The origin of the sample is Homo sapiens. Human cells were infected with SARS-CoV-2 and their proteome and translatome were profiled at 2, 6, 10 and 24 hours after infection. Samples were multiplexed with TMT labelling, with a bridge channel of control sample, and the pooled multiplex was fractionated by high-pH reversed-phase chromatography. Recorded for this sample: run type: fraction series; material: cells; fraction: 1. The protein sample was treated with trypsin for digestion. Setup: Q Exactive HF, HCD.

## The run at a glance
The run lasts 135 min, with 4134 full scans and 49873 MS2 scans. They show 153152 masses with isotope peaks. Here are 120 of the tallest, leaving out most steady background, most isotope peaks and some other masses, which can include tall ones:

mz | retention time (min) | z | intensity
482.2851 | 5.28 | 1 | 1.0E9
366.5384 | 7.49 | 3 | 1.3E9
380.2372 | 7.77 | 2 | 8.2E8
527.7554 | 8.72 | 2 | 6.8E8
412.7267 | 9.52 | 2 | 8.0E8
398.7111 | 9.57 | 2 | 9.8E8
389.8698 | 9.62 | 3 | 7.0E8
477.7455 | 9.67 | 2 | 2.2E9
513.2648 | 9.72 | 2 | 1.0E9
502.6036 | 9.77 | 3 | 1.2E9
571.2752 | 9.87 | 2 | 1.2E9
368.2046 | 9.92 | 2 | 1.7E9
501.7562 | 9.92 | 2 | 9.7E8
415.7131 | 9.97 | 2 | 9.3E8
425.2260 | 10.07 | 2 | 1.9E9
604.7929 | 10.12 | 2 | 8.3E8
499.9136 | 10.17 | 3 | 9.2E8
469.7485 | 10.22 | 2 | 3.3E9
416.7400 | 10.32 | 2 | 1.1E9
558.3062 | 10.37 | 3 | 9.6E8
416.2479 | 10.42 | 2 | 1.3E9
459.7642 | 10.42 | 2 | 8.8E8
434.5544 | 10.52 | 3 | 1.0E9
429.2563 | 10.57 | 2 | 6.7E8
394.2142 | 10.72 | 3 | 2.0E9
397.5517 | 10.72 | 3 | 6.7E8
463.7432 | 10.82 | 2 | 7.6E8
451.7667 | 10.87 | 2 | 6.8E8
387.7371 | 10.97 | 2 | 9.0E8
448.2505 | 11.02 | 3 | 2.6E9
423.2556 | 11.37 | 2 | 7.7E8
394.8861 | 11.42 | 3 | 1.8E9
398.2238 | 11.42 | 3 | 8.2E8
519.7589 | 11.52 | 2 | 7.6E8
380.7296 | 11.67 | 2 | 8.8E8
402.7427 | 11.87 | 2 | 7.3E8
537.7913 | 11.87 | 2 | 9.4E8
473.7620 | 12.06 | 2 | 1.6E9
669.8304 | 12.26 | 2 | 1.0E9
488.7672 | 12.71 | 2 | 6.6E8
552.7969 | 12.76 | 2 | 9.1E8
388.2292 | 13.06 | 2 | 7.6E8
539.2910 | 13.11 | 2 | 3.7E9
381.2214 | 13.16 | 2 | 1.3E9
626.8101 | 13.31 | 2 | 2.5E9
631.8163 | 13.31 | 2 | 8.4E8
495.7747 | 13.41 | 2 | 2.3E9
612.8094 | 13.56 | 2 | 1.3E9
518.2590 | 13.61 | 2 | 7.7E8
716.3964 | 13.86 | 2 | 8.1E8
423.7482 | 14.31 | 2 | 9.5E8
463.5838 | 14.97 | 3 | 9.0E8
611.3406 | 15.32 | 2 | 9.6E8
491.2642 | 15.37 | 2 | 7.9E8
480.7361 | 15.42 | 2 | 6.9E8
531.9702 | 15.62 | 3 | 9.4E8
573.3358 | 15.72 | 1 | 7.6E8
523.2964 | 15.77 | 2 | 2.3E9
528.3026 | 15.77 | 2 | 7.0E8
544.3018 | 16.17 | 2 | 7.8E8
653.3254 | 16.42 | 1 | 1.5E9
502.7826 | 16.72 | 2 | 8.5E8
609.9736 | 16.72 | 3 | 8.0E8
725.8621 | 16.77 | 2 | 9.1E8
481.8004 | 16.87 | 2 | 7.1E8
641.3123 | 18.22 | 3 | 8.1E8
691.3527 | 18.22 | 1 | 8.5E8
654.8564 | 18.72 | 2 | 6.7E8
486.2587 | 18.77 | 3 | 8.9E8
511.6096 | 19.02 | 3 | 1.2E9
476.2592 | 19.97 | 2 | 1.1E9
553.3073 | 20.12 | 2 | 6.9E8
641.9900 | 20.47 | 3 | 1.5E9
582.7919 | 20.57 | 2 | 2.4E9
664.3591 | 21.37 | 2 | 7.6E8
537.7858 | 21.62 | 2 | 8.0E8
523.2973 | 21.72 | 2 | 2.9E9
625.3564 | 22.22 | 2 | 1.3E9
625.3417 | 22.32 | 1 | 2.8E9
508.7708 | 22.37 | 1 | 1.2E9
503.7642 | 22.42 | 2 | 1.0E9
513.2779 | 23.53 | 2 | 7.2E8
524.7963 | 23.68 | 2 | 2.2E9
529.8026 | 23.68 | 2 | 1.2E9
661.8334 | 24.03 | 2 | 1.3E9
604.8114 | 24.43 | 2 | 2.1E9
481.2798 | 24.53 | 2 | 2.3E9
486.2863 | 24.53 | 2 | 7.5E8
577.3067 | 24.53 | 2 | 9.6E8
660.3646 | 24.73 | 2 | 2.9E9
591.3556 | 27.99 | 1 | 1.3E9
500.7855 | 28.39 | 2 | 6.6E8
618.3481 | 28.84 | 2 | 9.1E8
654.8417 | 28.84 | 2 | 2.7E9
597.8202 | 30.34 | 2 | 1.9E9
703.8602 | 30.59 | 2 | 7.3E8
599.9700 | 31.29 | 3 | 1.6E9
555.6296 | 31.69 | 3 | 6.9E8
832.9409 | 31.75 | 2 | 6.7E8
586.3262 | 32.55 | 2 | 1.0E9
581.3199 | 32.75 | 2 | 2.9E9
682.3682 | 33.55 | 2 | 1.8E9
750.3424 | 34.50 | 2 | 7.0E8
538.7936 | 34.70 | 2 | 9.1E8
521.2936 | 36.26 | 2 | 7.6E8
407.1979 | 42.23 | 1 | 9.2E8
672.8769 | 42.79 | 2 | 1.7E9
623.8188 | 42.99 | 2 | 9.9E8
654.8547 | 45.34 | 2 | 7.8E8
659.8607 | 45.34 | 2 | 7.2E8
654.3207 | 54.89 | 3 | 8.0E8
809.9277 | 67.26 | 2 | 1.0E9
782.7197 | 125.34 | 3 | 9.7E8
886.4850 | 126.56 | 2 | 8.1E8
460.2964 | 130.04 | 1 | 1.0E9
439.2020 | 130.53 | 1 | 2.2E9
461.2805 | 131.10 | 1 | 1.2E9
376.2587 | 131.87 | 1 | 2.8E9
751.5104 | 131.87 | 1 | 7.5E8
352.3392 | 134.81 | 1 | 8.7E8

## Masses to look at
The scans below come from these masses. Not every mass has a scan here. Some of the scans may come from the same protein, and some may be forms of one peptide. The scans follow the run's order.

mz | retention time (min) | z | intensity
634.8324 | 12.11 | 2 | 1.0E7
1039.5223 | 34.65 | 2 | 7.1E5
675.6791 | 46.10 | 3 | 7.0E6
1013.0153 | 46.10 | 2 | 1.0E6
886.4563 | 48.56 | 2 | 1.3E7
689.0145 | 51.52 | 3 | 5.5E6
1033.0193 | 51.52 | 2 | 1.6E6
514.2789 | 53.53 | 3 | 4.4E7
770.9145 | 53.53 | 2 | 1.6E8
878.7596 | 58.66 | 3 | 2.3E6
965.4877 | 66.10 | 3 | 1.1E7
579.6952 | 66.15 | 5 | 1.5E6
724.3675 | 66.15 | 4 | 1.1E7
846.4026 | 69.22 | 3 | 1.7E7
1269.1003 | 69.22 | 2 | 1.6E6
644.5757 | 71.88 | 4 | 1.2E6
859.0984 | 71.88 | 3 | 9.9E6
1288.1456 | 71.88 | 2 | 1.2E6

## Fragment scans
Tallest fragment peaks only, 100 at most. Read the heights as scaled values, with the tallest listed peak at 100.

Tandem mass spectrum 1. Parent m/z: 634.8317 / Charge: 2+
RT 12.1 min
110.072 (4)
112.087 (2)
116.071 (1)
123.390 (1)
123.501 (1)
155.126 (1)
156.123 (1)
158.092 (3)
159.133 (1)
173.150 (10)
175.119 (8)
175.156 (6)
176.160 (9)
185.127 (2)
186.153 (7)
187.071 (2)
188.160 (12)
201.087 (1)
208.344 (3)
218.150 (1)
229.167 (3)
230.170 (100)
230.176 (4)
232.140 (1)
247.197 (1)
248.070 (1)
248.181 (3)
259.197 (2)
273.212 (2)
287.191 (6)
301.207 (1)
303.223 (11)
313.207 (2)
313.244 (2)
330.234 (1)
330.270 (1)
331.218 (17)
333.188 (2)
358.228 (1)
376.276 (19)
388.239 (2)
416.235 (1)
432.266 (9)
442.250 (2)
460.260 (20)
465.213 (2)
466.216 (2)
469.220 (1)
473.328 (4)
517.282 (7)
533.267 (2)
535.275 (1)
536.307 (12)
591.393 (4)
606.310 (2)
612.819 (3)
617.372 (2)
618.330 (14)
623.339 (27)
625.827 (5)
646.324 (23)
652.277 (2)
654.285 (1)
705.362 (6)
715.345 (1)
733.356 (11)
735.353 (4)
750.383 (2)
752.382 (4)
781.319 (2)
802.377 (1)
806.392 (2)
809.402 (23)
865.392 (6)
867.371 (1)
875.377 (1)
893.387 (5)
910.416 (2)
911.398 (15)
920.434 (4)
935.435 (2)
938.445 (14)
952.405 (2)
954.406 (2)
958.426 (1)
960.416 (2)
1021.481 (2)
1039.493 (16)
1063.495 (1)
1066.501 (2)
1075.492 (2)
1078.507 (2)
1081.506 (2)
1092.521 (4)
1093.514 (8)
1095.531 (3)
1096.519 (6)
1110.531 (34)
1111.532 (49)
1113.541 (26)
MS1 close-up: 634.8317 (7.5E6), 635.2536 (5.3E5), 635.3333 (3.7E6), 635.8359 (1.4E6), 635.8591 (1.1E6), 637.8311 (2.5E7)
Assignments:
m/z 230.170: whole tag
m/z 623.339: y3
m/z 646.324: b4
m/z 809.402: y5
m/z 460.260: b2
m/z 376.276: y1
m/z 331.218: b1
m/z 618.330: a4
m/z 938.445: y6
m/z 536.307: y2
m/z 303.223: a1
m/z 733.356: b5
m/z 432.266: a2
m/z 517.282: b3
m/z 865.392: a6
m/z 705.362: a5
m/z 893.387: b6
m/z 625.827: precursor-H2O²⁺
m/z 752.382: y4
m/z 735.353: y4-NH3
m/z 920.434: y6-H2O
m/z 442.250: b2-H2O
m/z 606.310: y3-NH3
m/z 715.345: b5-H2O
m/z 875.377: b6-H2O
Shortlist:
1) (tmt)-TEGESC(cam)K(tmt) | 0.99
Protein: Serotransferrin (TF, Q29443, Bos taurus), a common contaminant

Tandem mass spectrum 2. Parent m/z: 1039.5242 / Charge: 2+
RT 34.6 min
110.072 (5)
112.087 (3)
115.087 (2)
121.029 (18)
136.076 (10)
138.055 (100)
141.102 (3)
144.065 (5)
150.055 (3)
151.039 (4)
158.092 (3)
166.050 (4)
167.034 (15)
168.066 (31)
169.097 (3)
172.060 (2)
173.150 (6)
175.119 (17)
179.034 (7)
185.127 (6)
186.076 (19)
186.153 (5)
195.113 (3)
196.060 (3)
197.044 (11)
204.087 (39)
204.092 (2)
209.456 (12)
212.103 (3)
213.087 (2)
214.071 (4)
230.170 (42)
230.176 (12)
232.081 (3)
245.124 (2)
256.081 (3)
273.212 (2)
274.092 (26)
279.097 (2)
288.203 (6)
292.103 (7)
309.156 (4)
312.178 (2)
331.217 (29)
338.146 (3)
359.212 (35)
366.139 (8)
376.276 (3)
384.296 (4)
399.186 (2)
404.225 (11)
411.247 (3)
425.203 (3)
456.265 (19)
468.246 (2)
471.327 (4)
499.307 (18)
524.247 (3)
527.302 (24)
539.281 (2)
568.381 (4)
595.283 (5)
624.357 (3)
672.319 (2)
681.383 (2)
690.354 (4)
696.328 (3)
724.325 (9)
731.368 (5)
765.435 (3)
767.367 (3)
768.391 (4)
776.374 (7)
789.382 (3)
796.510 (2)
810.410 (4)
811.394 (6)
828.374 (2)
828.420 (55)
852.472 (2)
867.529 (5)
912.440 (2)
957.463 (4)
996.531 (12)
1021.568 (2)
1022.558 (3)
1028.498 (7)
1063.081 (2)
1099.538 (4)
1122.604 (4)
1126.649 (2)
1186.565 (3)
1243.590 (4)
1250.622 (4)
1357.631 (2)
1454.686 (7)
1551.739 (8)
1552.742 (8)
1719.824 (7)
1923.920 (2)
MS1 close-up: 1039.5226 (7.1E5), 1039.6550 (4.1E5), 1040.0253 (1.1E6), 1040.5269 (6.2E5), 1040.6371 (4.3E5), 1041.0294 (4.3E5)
Assignments:
m/z 828.420: y8
m/z 230.170: whole tag
m/z 359.212: b1
m/z 331.217: a1
m/z 527.302: b3
m/z 456.265: b2
m/z 499.307: a3
m/z 175.119: y1
m/z 404.225: y4
m/z 1552.742: y16 isotope
m/z 1551.739: y16
m/z 1454.686: y15
m/z 1719.824: y18
m/z 776.374: y16²⁺
m/z 1028.498: y10
m/z 811.394: y8-NH3
m/z 731.368: y7
m/z 1250.622: b11
m/z 309.156: int. PPN
m/z 1243.590: y13
m/z 810.410: y8-H2O
m/z 957.463: y9
m/z 1099.538: y11
m/z 624.357: b4
m/z 767.367: y16-H2O²⁺
m/z 158.092: y1-NH3
m/z 112.087: imm(R-NH3)
m/z 524.247: int. PPNGSA
m/z 1186.565: y12
m/z 425.203: int. EPPT
m/z 1357.631: y14
m/z 245.124: y2-NH3
m/z 399.186: int. PTEA
Shortlist:
1) (tmt)-EPAPPNGSAAEPPTEAASR | 0.99
Protein: Paralemmin-1 (PALM, O75781)

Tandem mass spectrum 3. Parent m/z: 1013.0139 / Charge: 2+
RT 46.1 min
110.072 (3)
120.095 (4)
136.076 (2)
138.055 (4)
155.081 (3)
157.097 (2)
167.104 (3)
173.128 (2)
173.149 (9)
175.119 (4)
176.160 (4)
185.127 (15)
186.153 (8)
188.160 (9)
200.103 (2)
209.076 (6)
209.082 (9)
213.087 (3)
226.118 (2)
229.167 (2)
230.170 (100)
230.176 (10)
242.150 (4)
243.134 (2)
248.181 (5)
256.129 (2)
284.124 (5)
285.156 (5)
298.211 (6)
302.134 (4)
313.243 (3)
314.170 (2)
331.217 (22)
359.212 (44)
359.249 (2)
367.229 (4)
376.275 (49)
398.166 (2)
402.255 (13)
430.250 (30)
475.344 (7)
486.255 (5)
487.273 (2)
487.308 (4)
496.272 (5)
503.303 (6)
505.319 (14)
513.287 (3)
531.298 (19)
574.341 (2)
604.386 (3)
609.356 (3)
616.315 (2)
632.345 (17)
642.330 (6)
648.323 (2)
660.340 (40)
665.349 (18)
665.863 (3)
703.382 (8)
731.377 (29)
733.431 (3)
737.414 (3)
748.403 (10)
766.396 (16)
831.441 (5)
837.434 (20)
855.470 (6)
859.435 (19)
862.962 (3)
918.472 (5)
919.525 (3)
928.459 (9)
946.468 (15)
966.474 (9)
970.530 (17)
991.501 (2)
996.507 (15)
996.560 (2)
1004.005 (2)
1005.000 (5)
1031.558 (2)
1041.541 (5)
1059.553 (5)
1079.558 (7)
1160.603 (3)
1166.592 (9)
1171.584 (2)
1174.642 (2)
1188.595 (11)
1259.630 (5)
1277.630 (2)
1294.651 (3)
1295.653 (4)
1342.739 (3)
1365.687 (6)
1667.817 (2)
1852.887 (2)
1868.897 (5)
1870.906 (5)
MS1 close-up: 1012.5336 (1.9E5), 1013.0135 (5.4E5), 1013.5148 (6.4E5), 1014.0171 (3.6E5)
Assignments:
m/z 230.170: whole tag
m/z 376.275: y1
m/z 359.212: b1
m/z 660.340: b4
m/z 430.250: b2
m/z 731.377: b5
m/z 331.217: a1
m/z 837.434: y5
m/z 531.298: b3
m/z 859.435: b6
m/z 665.349: y3
m/z 632.345: a4
m/z 766.396: y4
m/z 946.468: b7
m/z 505.319: y2
m/z 402.255: a2
m/z 1188.595: b9
m/z 966.474: y6
m/z 1166.592: y8
m/z 928.459: b7-H2O
m/z 703.382: a5
m/z 1079.558: y7
m/z 503.303: a3
m/z 642.330: b4-H2O
m/z 1365.687: y10
m/z 1041.541: b8-H2O
m/z 1259.630: b10
m/z 831.441: a6
m/z 284.124: int. ATE-H2O
m/z 918.472: a7
m/z 1059.553: b8
m/z 1295.653: y9 isotope
m/z 487.308: y2-H2O
m/z 302.134: int. ATE
m/z 1160.603: a9
m/z 1294.651: y9
m/z 513.287: b3-H2O
m/z 1277.630: y9-NH3
m/z 359.249: y1-NH3
m/z 200.103: int. AQ
m/z 1004.005: precursor-H2O²⁺
m/z 243.134: int. LE
m/z 648.323: y3-NH3
m/z 314.170: int. LEA
m/z 1031.558: a8
Shortlist:
1) (tmt)-EATEAQSLEATC(cam)EK(tmt) | 0.99
Protein: Melanoma inhibitory activity protein 2 (MIA2, Q96PC5) (or a close relative)

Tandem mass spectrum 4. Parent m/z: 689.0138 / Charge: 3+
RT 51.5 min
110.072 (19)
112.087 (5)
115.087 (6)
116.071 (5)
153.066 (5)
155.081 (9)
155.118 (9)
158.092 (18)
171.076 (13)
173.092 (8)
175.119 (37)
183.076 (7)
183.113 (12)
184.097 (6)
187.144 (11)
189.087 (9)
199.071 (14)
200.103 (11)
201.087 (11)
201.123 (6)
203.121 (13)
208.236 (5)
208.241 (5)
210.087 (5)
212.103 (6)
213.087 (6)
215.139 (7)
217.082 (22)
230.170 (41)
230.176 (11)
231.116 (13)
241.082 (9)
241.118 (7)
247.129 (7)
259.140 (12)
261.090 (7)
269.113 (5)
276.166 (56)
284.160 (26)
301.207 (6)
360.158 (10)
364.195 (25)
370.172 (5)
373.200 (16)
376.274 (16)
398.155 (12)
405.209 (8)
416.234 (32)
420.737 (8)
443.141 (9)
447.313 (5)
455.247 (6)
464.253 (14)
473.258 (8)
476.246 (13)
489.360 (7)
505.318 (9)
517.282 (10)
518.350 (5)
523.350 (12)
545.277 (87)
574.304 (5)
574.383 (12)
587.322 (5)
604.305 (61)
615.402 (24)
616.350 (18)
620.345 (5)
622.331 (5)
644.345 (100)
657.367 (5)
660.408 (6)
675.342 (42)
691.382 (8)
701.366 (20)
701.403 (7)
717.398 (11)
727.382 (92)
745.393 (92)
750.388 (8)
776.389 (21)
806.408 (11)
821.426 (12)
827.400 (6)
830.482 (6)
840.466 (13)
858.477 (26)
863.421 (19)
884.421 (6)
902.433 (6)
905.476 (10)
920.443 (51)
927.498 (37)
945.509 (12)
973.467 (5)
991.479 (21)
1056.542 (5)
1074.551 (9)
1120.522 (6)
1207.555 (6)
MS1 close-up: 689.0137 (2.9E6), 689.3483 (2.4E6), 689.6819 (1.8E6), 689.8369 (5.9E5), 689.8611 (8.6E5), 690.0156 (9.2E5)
Assignments:
m/z 644.345: b4
m/z 745.393: b5
m/z 727.382: b5-H2O
m/z 545.277: b3
m/z 604.305: y6
m/z 276.166: y2
m/z 920.443: y10
m/z 675.342: y7
m/z 230.170: whole tag
m/z 175.119: y1
m/z 927.498: b7-H2O
m/z 416.234: b2
m/z 858.477: b6
m/z 217.082: int. SE
m/z 776.389: y8
m/z 991.479: y11
m/z 863.421: y9
m/z 158.092: y1-NH3
m/z 616.350: a4
m/z 199.071: int. SE-H2O
m/z 476.246: y4
m/z 171.076: int. ST-H2O
m/z 840.466: b6-H2O
m/z 945.509: b7
m/z 183.113: int. VT-H2O
m/z 259.140: y2-NH3
m/z 717.398: a5
m/z 200.103: int. AGA
m/z 187.144: int. TL-CO
m/z 201.087: int. EA
m/z 517.282: a3
m/z 155.081: int. TA-H2O
m/z 189.087: int. ST
m/z 1074.551: b8
m/z 405.209: y3
m/z 173.092: int. TA
m/z 183.076: int. EA-H2O
m/z 215.139: int. TL
m/z 902.433: y10-H2O
m/z 201.123: int. VT
m/z 301.207: b1
m/z 1120.522: y12
m/z 1207.555: y13
m/z 830.482: a6
m/z 112.087: imm(R-NH3)
m/z 973.467: y11-H2O
m/z 1056.542: b8-H2O
Shortlist:
1) (tmt)-ADEVTLSEAGSTAGAAETR | 0.99
Protein: Paralemmin-1 (PALM, O75781)

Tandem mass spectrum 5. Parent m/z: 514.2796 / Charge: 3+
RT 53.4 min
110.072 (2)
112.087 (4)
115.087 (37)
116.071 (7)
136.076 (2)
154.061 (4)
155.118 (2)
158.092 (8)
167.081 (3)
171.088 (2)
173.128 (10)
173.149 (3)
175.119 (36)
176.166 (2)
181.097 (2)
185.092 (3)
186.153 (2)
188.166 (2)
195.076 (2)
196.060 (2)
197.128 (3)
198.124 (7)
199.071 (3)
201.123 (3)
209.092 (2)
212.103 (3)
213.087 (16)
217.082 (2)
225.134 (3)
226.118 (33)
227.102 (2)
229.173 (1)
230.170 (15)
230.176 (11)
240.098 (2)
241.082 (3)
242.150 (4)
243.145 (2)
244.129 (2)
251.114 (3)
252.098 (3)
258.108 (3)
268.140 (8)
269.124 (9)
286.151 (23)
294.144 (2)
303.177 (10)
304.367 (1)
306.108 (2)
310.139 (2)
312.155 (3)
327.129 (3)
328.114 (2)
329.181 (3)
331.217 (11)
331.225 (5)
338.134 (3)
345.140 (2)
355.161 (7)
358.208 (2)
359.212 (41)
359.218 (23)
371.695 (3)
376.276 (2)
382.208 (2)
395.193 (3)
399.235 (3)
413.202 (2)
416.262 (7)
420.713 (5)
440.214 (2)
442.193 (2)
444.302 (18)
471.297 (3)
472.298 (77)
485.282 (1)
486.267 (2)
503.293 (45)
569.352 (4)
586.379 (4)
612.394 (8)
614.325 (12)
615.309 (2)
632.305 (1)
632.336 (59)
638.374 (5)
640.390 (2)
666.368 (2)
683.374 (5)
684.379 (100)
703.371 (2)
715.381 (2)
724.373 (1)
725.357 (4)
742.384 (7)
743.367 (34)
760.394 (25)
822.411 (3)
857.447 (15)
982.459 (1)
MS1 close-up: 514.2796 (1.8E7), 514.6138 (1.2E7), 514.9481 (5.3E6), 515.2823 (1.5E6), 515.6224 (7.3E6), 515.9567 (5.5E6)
Assignments:
m/z 684.379: b4
m/z 472.298: b2
m/z 632.336: y5
m/z 503.293: y4
m/z 359.212: b1
m/z 175.119: y1
m/z 743.367: y6-NH3
m/z 226.118: int. PQ
m/z 760.394: y6
m/z 286.151: y2-NH3
m/z 444.302: a2
m/z 213.087: int. PD
m/z 230.170: whole tag
m/z 857.447: y7
m/z 614.325: y5-H2O
m/z 331.217: a1
m/z 173.128: int. SI-CO
m/z 303.177: y2
m/z 158.092: y1-NH3
m/z 198.124: int. PQ-CO
m/z 416.262: y3
m/z 355.161: int. PQE
m/z 742.384: y6-H2O
m/z 420.713: y7-NH3²⁺
m/z 242.150: int. IQ
m/z 569.352: b3
m/z 112.087: imm(R-NH3)
m/z 399.235: y3-NH3
m/z 185.092: int. PD-CO
m/z 371.695: y6-H2O²⁺
m/z 258.108: int. QE
m/z 201.123: int. SI
m/z 329.181: int. SIQ
m/z 327.129: int. QES-H2O
m/z 199.071: int. ES-H2O
m/z 217.082: int. ES
m/z 345.140: int. QES
m/z 615.309: y5-NH3
m/z 240.098: int. QE-H2O
m/z 310.139: int. PDP
m/z 486.267: y4-NH3
m/z 243.145: y4-H2O²⁺
m/z 666.368: b4-H2O
m/z 442.193: int. PQES
m/z 485.282: y4-H2O
Shortlist:
1) (tmt)-ELPDPQESIQR | 0.99
Protein: Serotransferrin (TF, Q29443, Bos taurus), a common contaminant

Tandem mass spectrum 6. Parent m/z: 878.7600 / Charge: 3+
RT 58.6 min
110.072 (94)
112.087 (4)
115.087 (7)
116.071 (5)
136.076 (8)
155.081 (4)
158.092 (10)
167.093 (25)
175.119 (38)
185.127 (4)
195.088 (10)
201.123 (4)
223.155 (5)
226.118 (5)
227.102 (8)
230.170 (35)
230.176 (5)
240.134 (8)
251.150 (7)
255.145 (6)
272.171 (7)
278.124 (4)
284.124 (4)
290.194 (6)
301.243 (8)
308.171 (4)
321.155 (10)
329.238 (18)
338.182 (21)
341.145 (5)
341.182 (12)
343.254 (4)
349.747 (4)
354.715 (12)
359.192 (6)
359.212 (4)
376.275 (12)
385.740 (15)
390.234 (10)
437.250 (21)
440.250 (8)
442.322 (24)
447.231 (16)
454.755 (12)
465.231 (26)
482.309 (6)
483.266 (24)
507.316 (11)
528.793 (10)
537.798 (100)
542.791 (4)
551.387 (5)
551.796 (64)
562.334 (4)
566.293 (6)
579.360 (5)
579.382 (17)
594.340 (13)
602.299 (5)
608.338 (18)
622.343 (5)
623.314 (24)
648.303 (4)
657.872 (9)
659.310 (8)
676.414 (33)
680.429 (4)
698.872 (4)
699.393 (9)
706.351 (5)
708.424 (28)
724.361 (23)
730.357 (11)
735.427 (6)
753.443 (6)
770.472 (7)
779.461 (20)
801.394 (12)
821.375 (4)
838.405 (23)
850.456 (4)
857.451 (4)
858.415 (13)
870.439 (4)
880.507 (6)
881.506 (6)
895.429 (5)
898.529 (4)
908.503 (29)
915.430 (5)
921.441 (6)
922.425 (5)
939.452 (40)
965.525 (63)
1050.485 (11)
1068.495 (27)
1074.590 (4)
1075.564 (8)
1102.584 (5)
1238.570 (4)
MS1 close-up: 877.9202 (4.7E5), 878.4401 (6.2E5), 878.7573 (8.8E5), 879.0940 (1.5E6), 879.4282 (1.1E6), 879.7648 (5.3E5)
Assignments:
m/z 230.170: whole tag
m/z 858.415: b6
m/z 801.394: b5
m/z 376.275: y1
m/z 507.316: y2
m/z 730.357: b4
m/z 1075.564: y7
m/z 735.427: y4
m/z 622.343: y3
m/z 602.299: b3
m/z 850.456: y5
m/z 359.212: b1
Shortlist:
1) (tmt)-EENQAGPEATTSDPQDLDMK(tmt) | 0.90
Protein: Paralemmin-1 (PALM, O75781)

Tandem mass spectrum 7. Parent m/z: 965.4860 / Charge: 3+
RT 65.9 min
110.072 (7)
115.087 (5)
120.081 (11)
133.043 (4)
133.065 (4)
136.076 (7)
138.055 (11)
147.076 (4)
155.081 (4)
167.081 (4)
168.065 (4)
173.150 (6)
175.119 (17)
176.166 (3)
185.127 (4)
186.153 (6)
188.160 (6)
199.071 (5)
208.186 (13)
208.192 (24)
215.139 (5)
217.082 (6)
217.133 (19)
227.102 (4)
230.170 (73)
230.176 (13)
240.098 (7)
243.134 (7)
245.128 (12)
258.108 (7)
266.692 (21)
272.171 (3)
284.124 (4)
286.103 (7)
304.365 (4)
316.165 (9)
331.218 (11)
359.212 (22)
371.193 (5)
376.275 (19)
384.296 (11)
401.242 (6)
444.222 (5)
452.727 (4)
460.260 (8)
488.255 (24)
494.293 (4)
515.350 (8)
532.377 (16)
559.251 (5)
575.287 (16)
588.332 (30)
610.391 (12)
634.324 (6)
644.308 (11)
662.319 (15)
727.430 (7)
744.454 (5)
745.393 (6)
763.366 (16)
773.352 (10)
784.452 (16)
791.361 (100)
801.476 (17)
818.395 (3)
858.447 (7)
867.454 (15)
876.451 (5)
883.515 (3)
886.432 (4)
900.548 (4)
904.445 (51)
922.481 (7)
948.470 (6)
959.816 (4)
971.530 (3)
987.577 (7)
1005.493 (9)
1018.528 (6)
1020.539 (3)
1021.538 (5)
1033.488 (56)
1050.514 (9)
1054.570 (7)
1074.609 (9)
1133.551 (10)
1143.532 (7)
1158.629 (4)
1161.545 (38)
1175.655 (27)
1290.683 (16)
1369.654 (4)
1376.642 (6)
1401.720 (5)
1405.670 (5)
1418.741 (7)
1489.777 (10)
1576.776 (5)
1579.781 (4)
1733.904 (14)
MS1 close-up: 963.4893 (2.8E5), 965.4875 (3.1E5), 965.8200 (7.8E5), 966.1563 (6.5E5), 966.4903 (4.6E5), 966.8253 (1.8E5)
Assignments:
m/z 791.361: b5
m/z 230.170: whole tag
m/z 1033.488: b7
m/z 904.445: b6
m/z 1161.545: b8
m/z 588.332: y9²⁺
m/z 1175.655: y9
m/z 488.255: b2
m/z 359.212: b1
m/z 266.692: y2²⁺
m/z 376.275: y1
m/z 217.133: int. PF-CO
m/z 801.476: y5
m/z 784.452: y5-NH3
m/z 532.377: y2
m/z 1290.683: y10
m/z 763.366: a5
m/z 575.287: b3
m/z 867.454: y14²⁺
m/z 662.319: b4
m/z 1733.904: y14
m/z 245.128: int. PF
m/z 331.218: a1
m/z 120.081: imm(F)
m/z 644.308: b4-H2O
m/z 1489.777: y12
m/z 773.352: b5-H2O
m/z 1133.551: a8
m/z 1005.493: a7
m/z 316.165: int. PFA
m/z 1074.609: y8
m/z 515.350: y2-NH3
m/z 460.260: a2
m/z 1418.741: y11
m/z 727.430: y4-NH3
m/z 922.481: y15-H2O²⁺
m/z 240.098: int. EQ-H2O
m/z 858.447: y14-H2O²⁺
m/z 243.134: int. EL
m/z 987.577: y7
m/z 1143.532: b8-H2O
m/z 258.108: int. EQ
m/z 401.242: y5²⁺
m/z 634.324: a4
m/z 745.393: y12²⁺
m/z 217.082: int. ES
m/z 744.454: y4
m/z 215.139: int. EL-CO
m/z 199.071: int. ES-H2O
m/z 371.193: int. LEQ
m/z 1405.670: b10
m/z 559.251: int. PFAQD
m/z 876.451: a6
m/z 444.222: int. QPFA
m/z 1401.720: y11-NH3
m/z 900.548: y6
m/z 886.432: b6-H2O
m/z 155.081: int. GP
m/z 1158.629: y9-NH3
m/z 494.293: y7²⁺
m/z 959.816: precursor-NH3³⁺
m/z 883.515: y6-NH3
Shortlist:
1) (tmt)-EESSELEQPFAQDTSSVGPDRK(tmt) | 0.99
Protein: Scaffold attachment factor B1 (SAFB, Q15424) (or a close relative)

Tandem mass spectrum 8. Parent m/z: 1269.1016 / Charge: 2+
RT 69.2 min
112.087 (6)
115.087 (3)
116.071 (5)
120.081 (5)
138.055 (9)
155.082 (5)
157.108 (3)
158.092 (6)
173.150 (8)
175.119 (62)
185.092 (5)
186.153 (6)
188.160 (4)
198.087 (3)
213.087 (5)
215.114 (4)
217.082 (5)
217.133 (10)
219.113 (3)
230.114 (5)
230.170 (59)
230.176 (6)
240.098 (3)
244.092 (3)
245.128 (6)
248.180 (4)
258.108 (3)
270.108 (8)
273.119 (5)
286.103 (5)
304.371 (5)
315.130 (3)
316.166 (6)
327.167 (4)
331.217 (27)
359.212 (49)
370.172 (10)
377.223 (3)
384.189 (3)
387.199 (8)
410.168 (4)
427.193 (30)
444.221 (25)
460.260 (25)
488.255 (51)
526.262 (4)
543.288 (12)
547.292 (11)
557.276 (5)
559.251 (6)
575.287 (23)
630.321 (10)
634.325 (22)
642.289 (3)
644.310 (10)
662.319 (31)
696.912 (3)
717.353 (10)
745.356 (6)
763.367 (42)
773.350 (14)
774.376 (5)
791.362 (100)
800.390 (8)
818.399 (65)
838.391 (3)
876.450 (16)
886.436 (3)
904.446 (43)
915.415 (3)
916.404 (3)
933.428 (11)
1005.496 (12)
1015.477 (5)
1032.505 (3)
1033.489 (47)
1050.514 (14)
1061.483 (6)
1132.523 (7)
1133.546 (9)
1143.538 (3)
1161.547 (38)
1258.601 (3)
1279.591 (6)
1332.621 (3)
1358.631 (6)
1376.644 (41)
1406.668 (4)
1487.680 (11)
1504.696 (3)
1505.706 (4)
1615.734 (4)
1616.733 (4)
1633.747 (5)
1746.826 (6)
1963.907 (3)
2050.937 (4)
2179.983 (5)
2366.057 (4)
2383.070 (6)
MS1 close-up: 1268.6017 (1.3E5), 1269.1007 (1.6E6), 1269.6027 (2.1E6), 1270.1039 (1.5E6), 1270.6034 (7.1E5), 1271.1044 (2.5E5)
Against scan 7, the neutral mass is about 357.25 Da lighter. The peaks in common include that scan's b1, b2, b3, b4, b5, b6, b7 and b8. Shifted by that mass: that scan's y4 to 387.199 (y3 here), y5 to 444.221 (y4 here), y6 to 543.288 (y5 here), y7 to 630.321 (y6 here), y8 to 717.353 (y7 here).
Assignments:
m/z 791.362: b5
m/z 818.399: y8
m/z 175.119: y1
m/z 230.170: whole tag
m/z 488.255: b2
m/z 359.212: b1
m/z 1033.489: b7
m/z 904.446: b6
m/z 763.367: a5
m/z 1376.644: y13
m/z 1161.547: b8
m/z 662.319: b4
m/z 427.193: y4-NH3
m/z 331.217: a1
m/z 460.260: a2
m/z 444.221: y4
m/z 575.287: b3
m/z 634.325: a4
m/z 876.450: a6
m/z 773.350: b5-H2O
m/z 543.288: y5
m/z 1005.496: a7
m/z 933.428: y9
m/z 1487.680: y14-NH3
m/z 547.292: a3
m/z 370.172: y3-NH3
m/z 717.353: y7
m/z 630.321: y6
m/z 217.133: int. PF-CO
m/z 644.310: b4-H2O
m/z 1133.546: a8
m/z 270.108: int. GPD
m/z 800.390: y8-H2O
m/z 387.199: y3
m/z 1132.523: y11
m/z 316.166: int. PFA
m/z 559.251: int. PFAQD
m/z 1746.826: y16
m/z 245.128: int. PF
m/z 158.092: y1-NH3
m/z 112.087: imm(R-NH3)
m/z 1279.591: y12
m/z 1061.483: y10
m/z 1358.631: y13-H2O
m/z 230.114: int. EQ-CO
m/z 1633.747: y15
m/z 557.276: b3-H2O
m/z 217.082: int. ES
m/z 120.081: imm(F)
m/z 273.119: y2-NH3
m/z 1015.477: b7-H2O
m/z 185.092: int. PD-CO
m/z 213.087: int. PD
m/z 155.082: int. GP
m/z 1616.733: y15-H2O isotope
m/z 1505.706: y14 isotope
m/z 526.262: y5-NH3
m/z 1615.734: y15-H2O
m/z 240.098: int. EQ-H2O
m/z 1504.696: y14
m/z 916.404: y9-NH3
m/z 886.436: b6-H2O
m/z 258.108: int. EQ
m/z 315.130: int. AQD
m/z 1143.538: b8-H2O
m/z 244.092: int. QD
m/z 219.113: int. FA
m/z 1258.601: b9
m/z 915.415: y9-H2O
m/z 157.108: y1-H2O
Shortlist:
1) (tmt)-EESSELEQPFAQDTSSVGPDR | 0.99
Protein: Scaffold attachment factor B1 (SAFB, Q15424) (or a close relative)

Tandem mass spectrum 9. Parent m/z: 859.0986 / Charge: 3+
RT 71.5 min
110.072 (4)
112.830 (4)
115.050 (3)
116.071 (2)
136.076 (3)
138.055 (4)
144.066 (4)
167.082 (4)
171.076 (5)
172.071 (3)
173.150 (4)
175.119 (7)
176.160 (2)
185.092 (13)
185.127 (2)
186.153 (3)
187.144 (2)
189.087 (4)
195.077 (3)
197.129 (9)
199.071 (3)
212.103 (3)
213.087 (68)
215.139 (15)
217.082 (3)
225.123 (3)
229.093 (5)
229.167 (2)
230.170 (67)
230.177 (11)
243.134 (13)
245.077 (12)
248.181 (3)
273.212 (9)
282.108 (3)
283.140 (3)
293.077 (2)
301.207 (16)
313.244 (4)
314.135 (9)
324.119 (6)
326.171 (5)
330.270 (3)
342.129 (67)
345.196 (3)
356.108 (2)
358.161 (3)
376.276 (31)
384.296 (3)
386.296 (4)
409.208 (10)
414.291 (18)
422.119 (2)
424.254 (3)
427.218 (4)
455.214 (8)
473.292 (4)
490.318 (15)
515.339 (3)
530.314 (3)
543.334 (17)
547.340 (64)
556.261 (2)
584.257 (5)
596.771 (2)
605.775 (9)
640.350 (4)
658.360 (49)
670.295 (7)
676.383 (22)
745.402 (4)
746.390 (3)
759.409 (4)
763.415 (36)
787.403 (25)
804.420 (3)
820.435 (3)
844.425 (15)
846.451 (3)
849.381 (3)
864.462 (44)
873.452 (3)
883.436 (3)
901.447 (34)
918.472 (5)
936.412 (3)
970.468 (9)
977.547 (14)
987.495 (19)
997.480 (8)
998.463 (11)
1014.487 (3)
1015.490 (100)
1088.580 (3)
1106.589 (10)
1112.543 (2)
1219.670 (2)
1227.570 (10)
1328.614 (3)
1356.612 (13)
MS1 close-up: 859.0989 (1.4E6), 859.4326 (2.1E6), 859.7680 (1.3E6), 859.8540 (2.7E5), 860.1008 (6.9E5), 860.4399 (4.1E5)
Assignments:
m/z 1015.490: b8
m/z 213.087: int. PD
m/z 230.170: whole tag
m/z 342.129: int. PDE
m/z 547.340: y3
m/z 658.360: b4
m/z 864.462: y6
m/z 763.415: y5
m/z 901.447: b7
m/z 376.276: y1
m/z 787.403: b5
m/z 676.383: y4
m/z 987.495: a8
m/z 414.291: b2
m/z 543.334: b3
m/z 301.207: b1
m/z 215.139: int. IT
m/z 844.425: b6
m/z 490.318: y2
m/z 977.547: y7
m/z 1356.612: b11
m/z 243.134: int. IE
m/z 185.092: int. PD-CO
m/z 245.077: int. ED
m/z 998.463: b8-NH3
m/z 1227.570: b10
m/z 1106.589: y8
m/z 197.129: int. IT-H2O
m/z 273.212: a1
m/z 455.214: int. PDEI
m/z 997.480: b8-H2O
m/z 324.119: int. PDE-H2O
m/z 584.257: int. PDEIE
m/z 229.093: int. GGN
m/z 171.076: int. TS-H2O
m/z 386.296: a2
m/z 189.087: int. TS
m/z 473.292: y2-NH3
m/z 745.402: y5-H2O
m/z 759.409: a5
m/z 640.350: b4-H2O
m/z 883.436: b7-H2O
m/z 212.103: int. NP
m/z 217.082: int. SE
m/z 172.071: int. GN
m/z 199.071: int. SE-H2O
m/z 846.451: y6-H2O
m/z 225.123: int. IE-H2O
m/z 530.314: y3-NH3
m/z 515.339: a3
m/z 115.050: int. GG
m/z 1328.614: a11
m/z 873.452: a7
m/z 1088.580: y8-H2O
m/z 358.161: int. IED
m/z 746.390: y5-NH3
m/z 187.144: int. IT-CO
m/z 1112.543: b9
m/z 1219.670: y9
Shortlist:
1) (tmt)-AIEDEGGNPDEIEITSEGNK(tmt) | 0.99
Protein: Scaffold attachment factor B1 (SAFB, Q15424)

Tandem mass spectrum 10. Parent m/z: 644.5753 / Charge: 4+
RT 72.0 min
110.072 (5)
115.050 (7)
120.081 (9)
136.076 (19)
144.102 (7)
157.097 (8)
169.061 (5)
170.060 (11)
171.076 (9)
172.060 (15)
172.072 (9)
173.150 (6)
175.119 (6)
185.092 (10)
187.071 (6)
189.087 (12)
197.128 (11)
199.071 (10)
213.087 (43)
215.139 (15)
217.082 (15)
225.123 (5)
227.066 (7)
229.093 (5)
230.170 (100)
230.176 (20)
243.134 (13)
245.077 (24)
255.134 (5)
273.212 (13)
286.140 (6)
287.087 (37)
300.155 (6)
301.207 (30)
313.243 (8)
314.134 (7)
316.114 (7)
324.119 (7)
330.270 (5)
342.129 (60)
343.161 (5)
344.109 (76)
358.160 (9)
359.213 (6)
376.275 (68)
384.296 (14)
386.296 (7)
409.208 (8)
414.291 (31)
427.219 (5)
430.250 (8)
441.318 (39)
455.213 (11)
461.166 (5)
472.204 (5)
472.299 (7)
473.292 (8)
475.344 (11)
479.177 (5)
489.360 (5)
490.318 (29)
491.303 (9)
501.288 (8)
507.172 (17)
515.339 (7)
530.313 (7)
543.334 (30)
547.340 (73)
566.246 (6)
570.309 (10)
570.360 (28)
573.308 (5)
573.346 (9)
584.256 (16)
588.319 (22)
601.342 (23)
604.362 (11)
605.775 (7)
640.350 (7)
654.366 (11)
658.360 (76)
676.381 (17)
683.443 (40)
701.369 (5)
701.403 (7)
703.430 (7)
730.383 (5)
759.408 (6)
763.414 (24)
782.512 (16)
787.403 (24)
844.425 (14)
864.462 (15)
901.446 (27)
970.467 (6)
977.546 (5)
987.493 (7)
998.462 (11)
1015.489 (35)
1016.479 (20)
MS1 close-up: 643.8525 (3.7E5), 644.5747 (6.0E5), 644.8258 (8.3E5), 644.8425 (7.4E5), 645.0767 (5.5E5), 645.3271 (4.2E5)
Same neutral mass as scan 9, at another charge and at about the same time. Recurring here: that scan's b8, y1, y2, y3, y4, y5, y6 and y7.
Assignments:
m/z 230.170: whole tag
m/z 658.360: b4
m/z 547.340: y3
m/z 376.275: y1
m/z 342.129: int. PDE
m/z 1015.489: b8
m/z 414.291: b2
m/z 301.207: b1
m/z 543.334: b3
m/z 490.318: y2
m/z 901.446: b7
m/z 763.414: y5
m/z 787.403: b5
m/z 676.381: y4
m/z 584.256: int. PDEIE
m/z 864.462: y6
m/z 844.425: b6
m/z 273.212: a1
m/z 998.462: b8-NH3
m/z 455.213: int. PDEI
m/z 358.160: int. IED
m/z 473.292: y2-NH3
m/z 386.296: a2
m/z 987.493: a8
m/z 324.119: int. PDE-H2O
m/z 530.313: y3-NH3
m/z 640.350: b4-H2O
m/z 515.339: a3
m/z 759.408: a5
m/z 229.093: int. GGN
m/z 977.546: y7
Shortlist:
1) (tmt)-AIEDEGGNPDEIEITSEGNK(tmt) | 0.99
Protein: Scaffold attachment factor B1 (SAFB, Q15424)

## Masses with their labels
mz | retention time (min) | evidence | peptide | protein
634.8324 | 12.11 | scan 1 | (tmt)-TEGESC(cam)K(tmt) | TF of Bos taurus, a contaminant
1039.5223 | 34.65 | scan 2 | (tmt)-EPAPPNGSAAEPPTEAASR | PALM
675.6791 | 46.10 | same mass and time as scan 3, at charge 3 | (tmt)-EATEAQSLEATC(cam)EK(tmt) | MIA2 (or a close relative)
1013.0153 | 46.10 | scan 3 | (tmt)-EATEAQSLEATC(cam)EK(tmt) | MIA2 (or a close relative)
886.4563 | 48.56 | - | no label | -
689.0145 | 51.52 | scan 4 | (tmt)-ADEVTLSEAGSTAGAAETR | PALM
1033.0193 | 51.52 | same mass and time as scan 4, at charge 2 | (tmt)-ADEVTLSEAGSTAGAAETR | PALM
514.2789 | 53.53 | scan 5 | (tmt)-ELPDPQESIQR | TF of Bos taurus, a contaminant
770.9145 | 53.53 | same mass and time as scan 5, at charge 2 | (tmt)-ELPDPQESIQR | TF of Bos taurus, a contaminant
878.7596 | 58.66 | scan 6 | (tmt)-EENQAGPEATTSDPQDLDMK(tmt) | PALM
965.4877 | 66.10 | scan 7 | (tmt)-EESSELEQPFAQDTSSVGPDRK(tmt) | SAFB (or a close relative)
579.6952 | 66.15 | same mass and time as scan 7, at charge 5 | (tmt)-EESSELEQPFAQDTSSVGPDRK(tmt) | SAFB (or a close relative)
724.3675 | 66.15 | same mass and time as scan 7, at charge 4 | (tmt)-EESSELEQPFAQDTSSVGPDRK(tmt) | SAFB (or a close relative)
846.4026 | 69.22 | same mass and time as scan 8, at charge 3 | (tmt)-EESSELEQPFAQDTSSVGPDR | SAFB (or a close relative)
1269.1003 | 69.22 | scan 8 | (tmt)-EESSELEQPFAQDTSSVGPDR | SAFB (or a close relative)
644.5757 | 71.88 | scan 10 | (tmt)-AIEDEGGNPDEIEITSEGNK(tmt) | SAFB
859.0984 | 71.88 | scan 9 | (tmt)-AIEDEGGNPDEIEITSEGNK(tmt) | SAFB
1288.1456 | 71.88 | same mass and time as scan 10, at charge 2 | (tmt)-AIEDEGGNPDEIEITSEGNK(tmt) | SAFB

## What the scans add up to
- Scans 1 and 5: 2 peptides of Serotransferrin (TF, Q29443, Bos taurus), a common contaminant. These scans cover residues 156-166 and 436-442 of its 704 residues.
- Scans 2, 4 and 6: 3 peptides of Paralemmin-1 (PALM, O75781). These scans cover residues 239-257 and 339-377 of its 387 residues.
- Scans 7, 8, 9 and 10: 3 peptides of Scaffold attachment factor B1 (SAFB, Q15424). These scans cover residues 64-83 and 232-253 of its 915 residues. 2 of the peptides could also come from a close relative.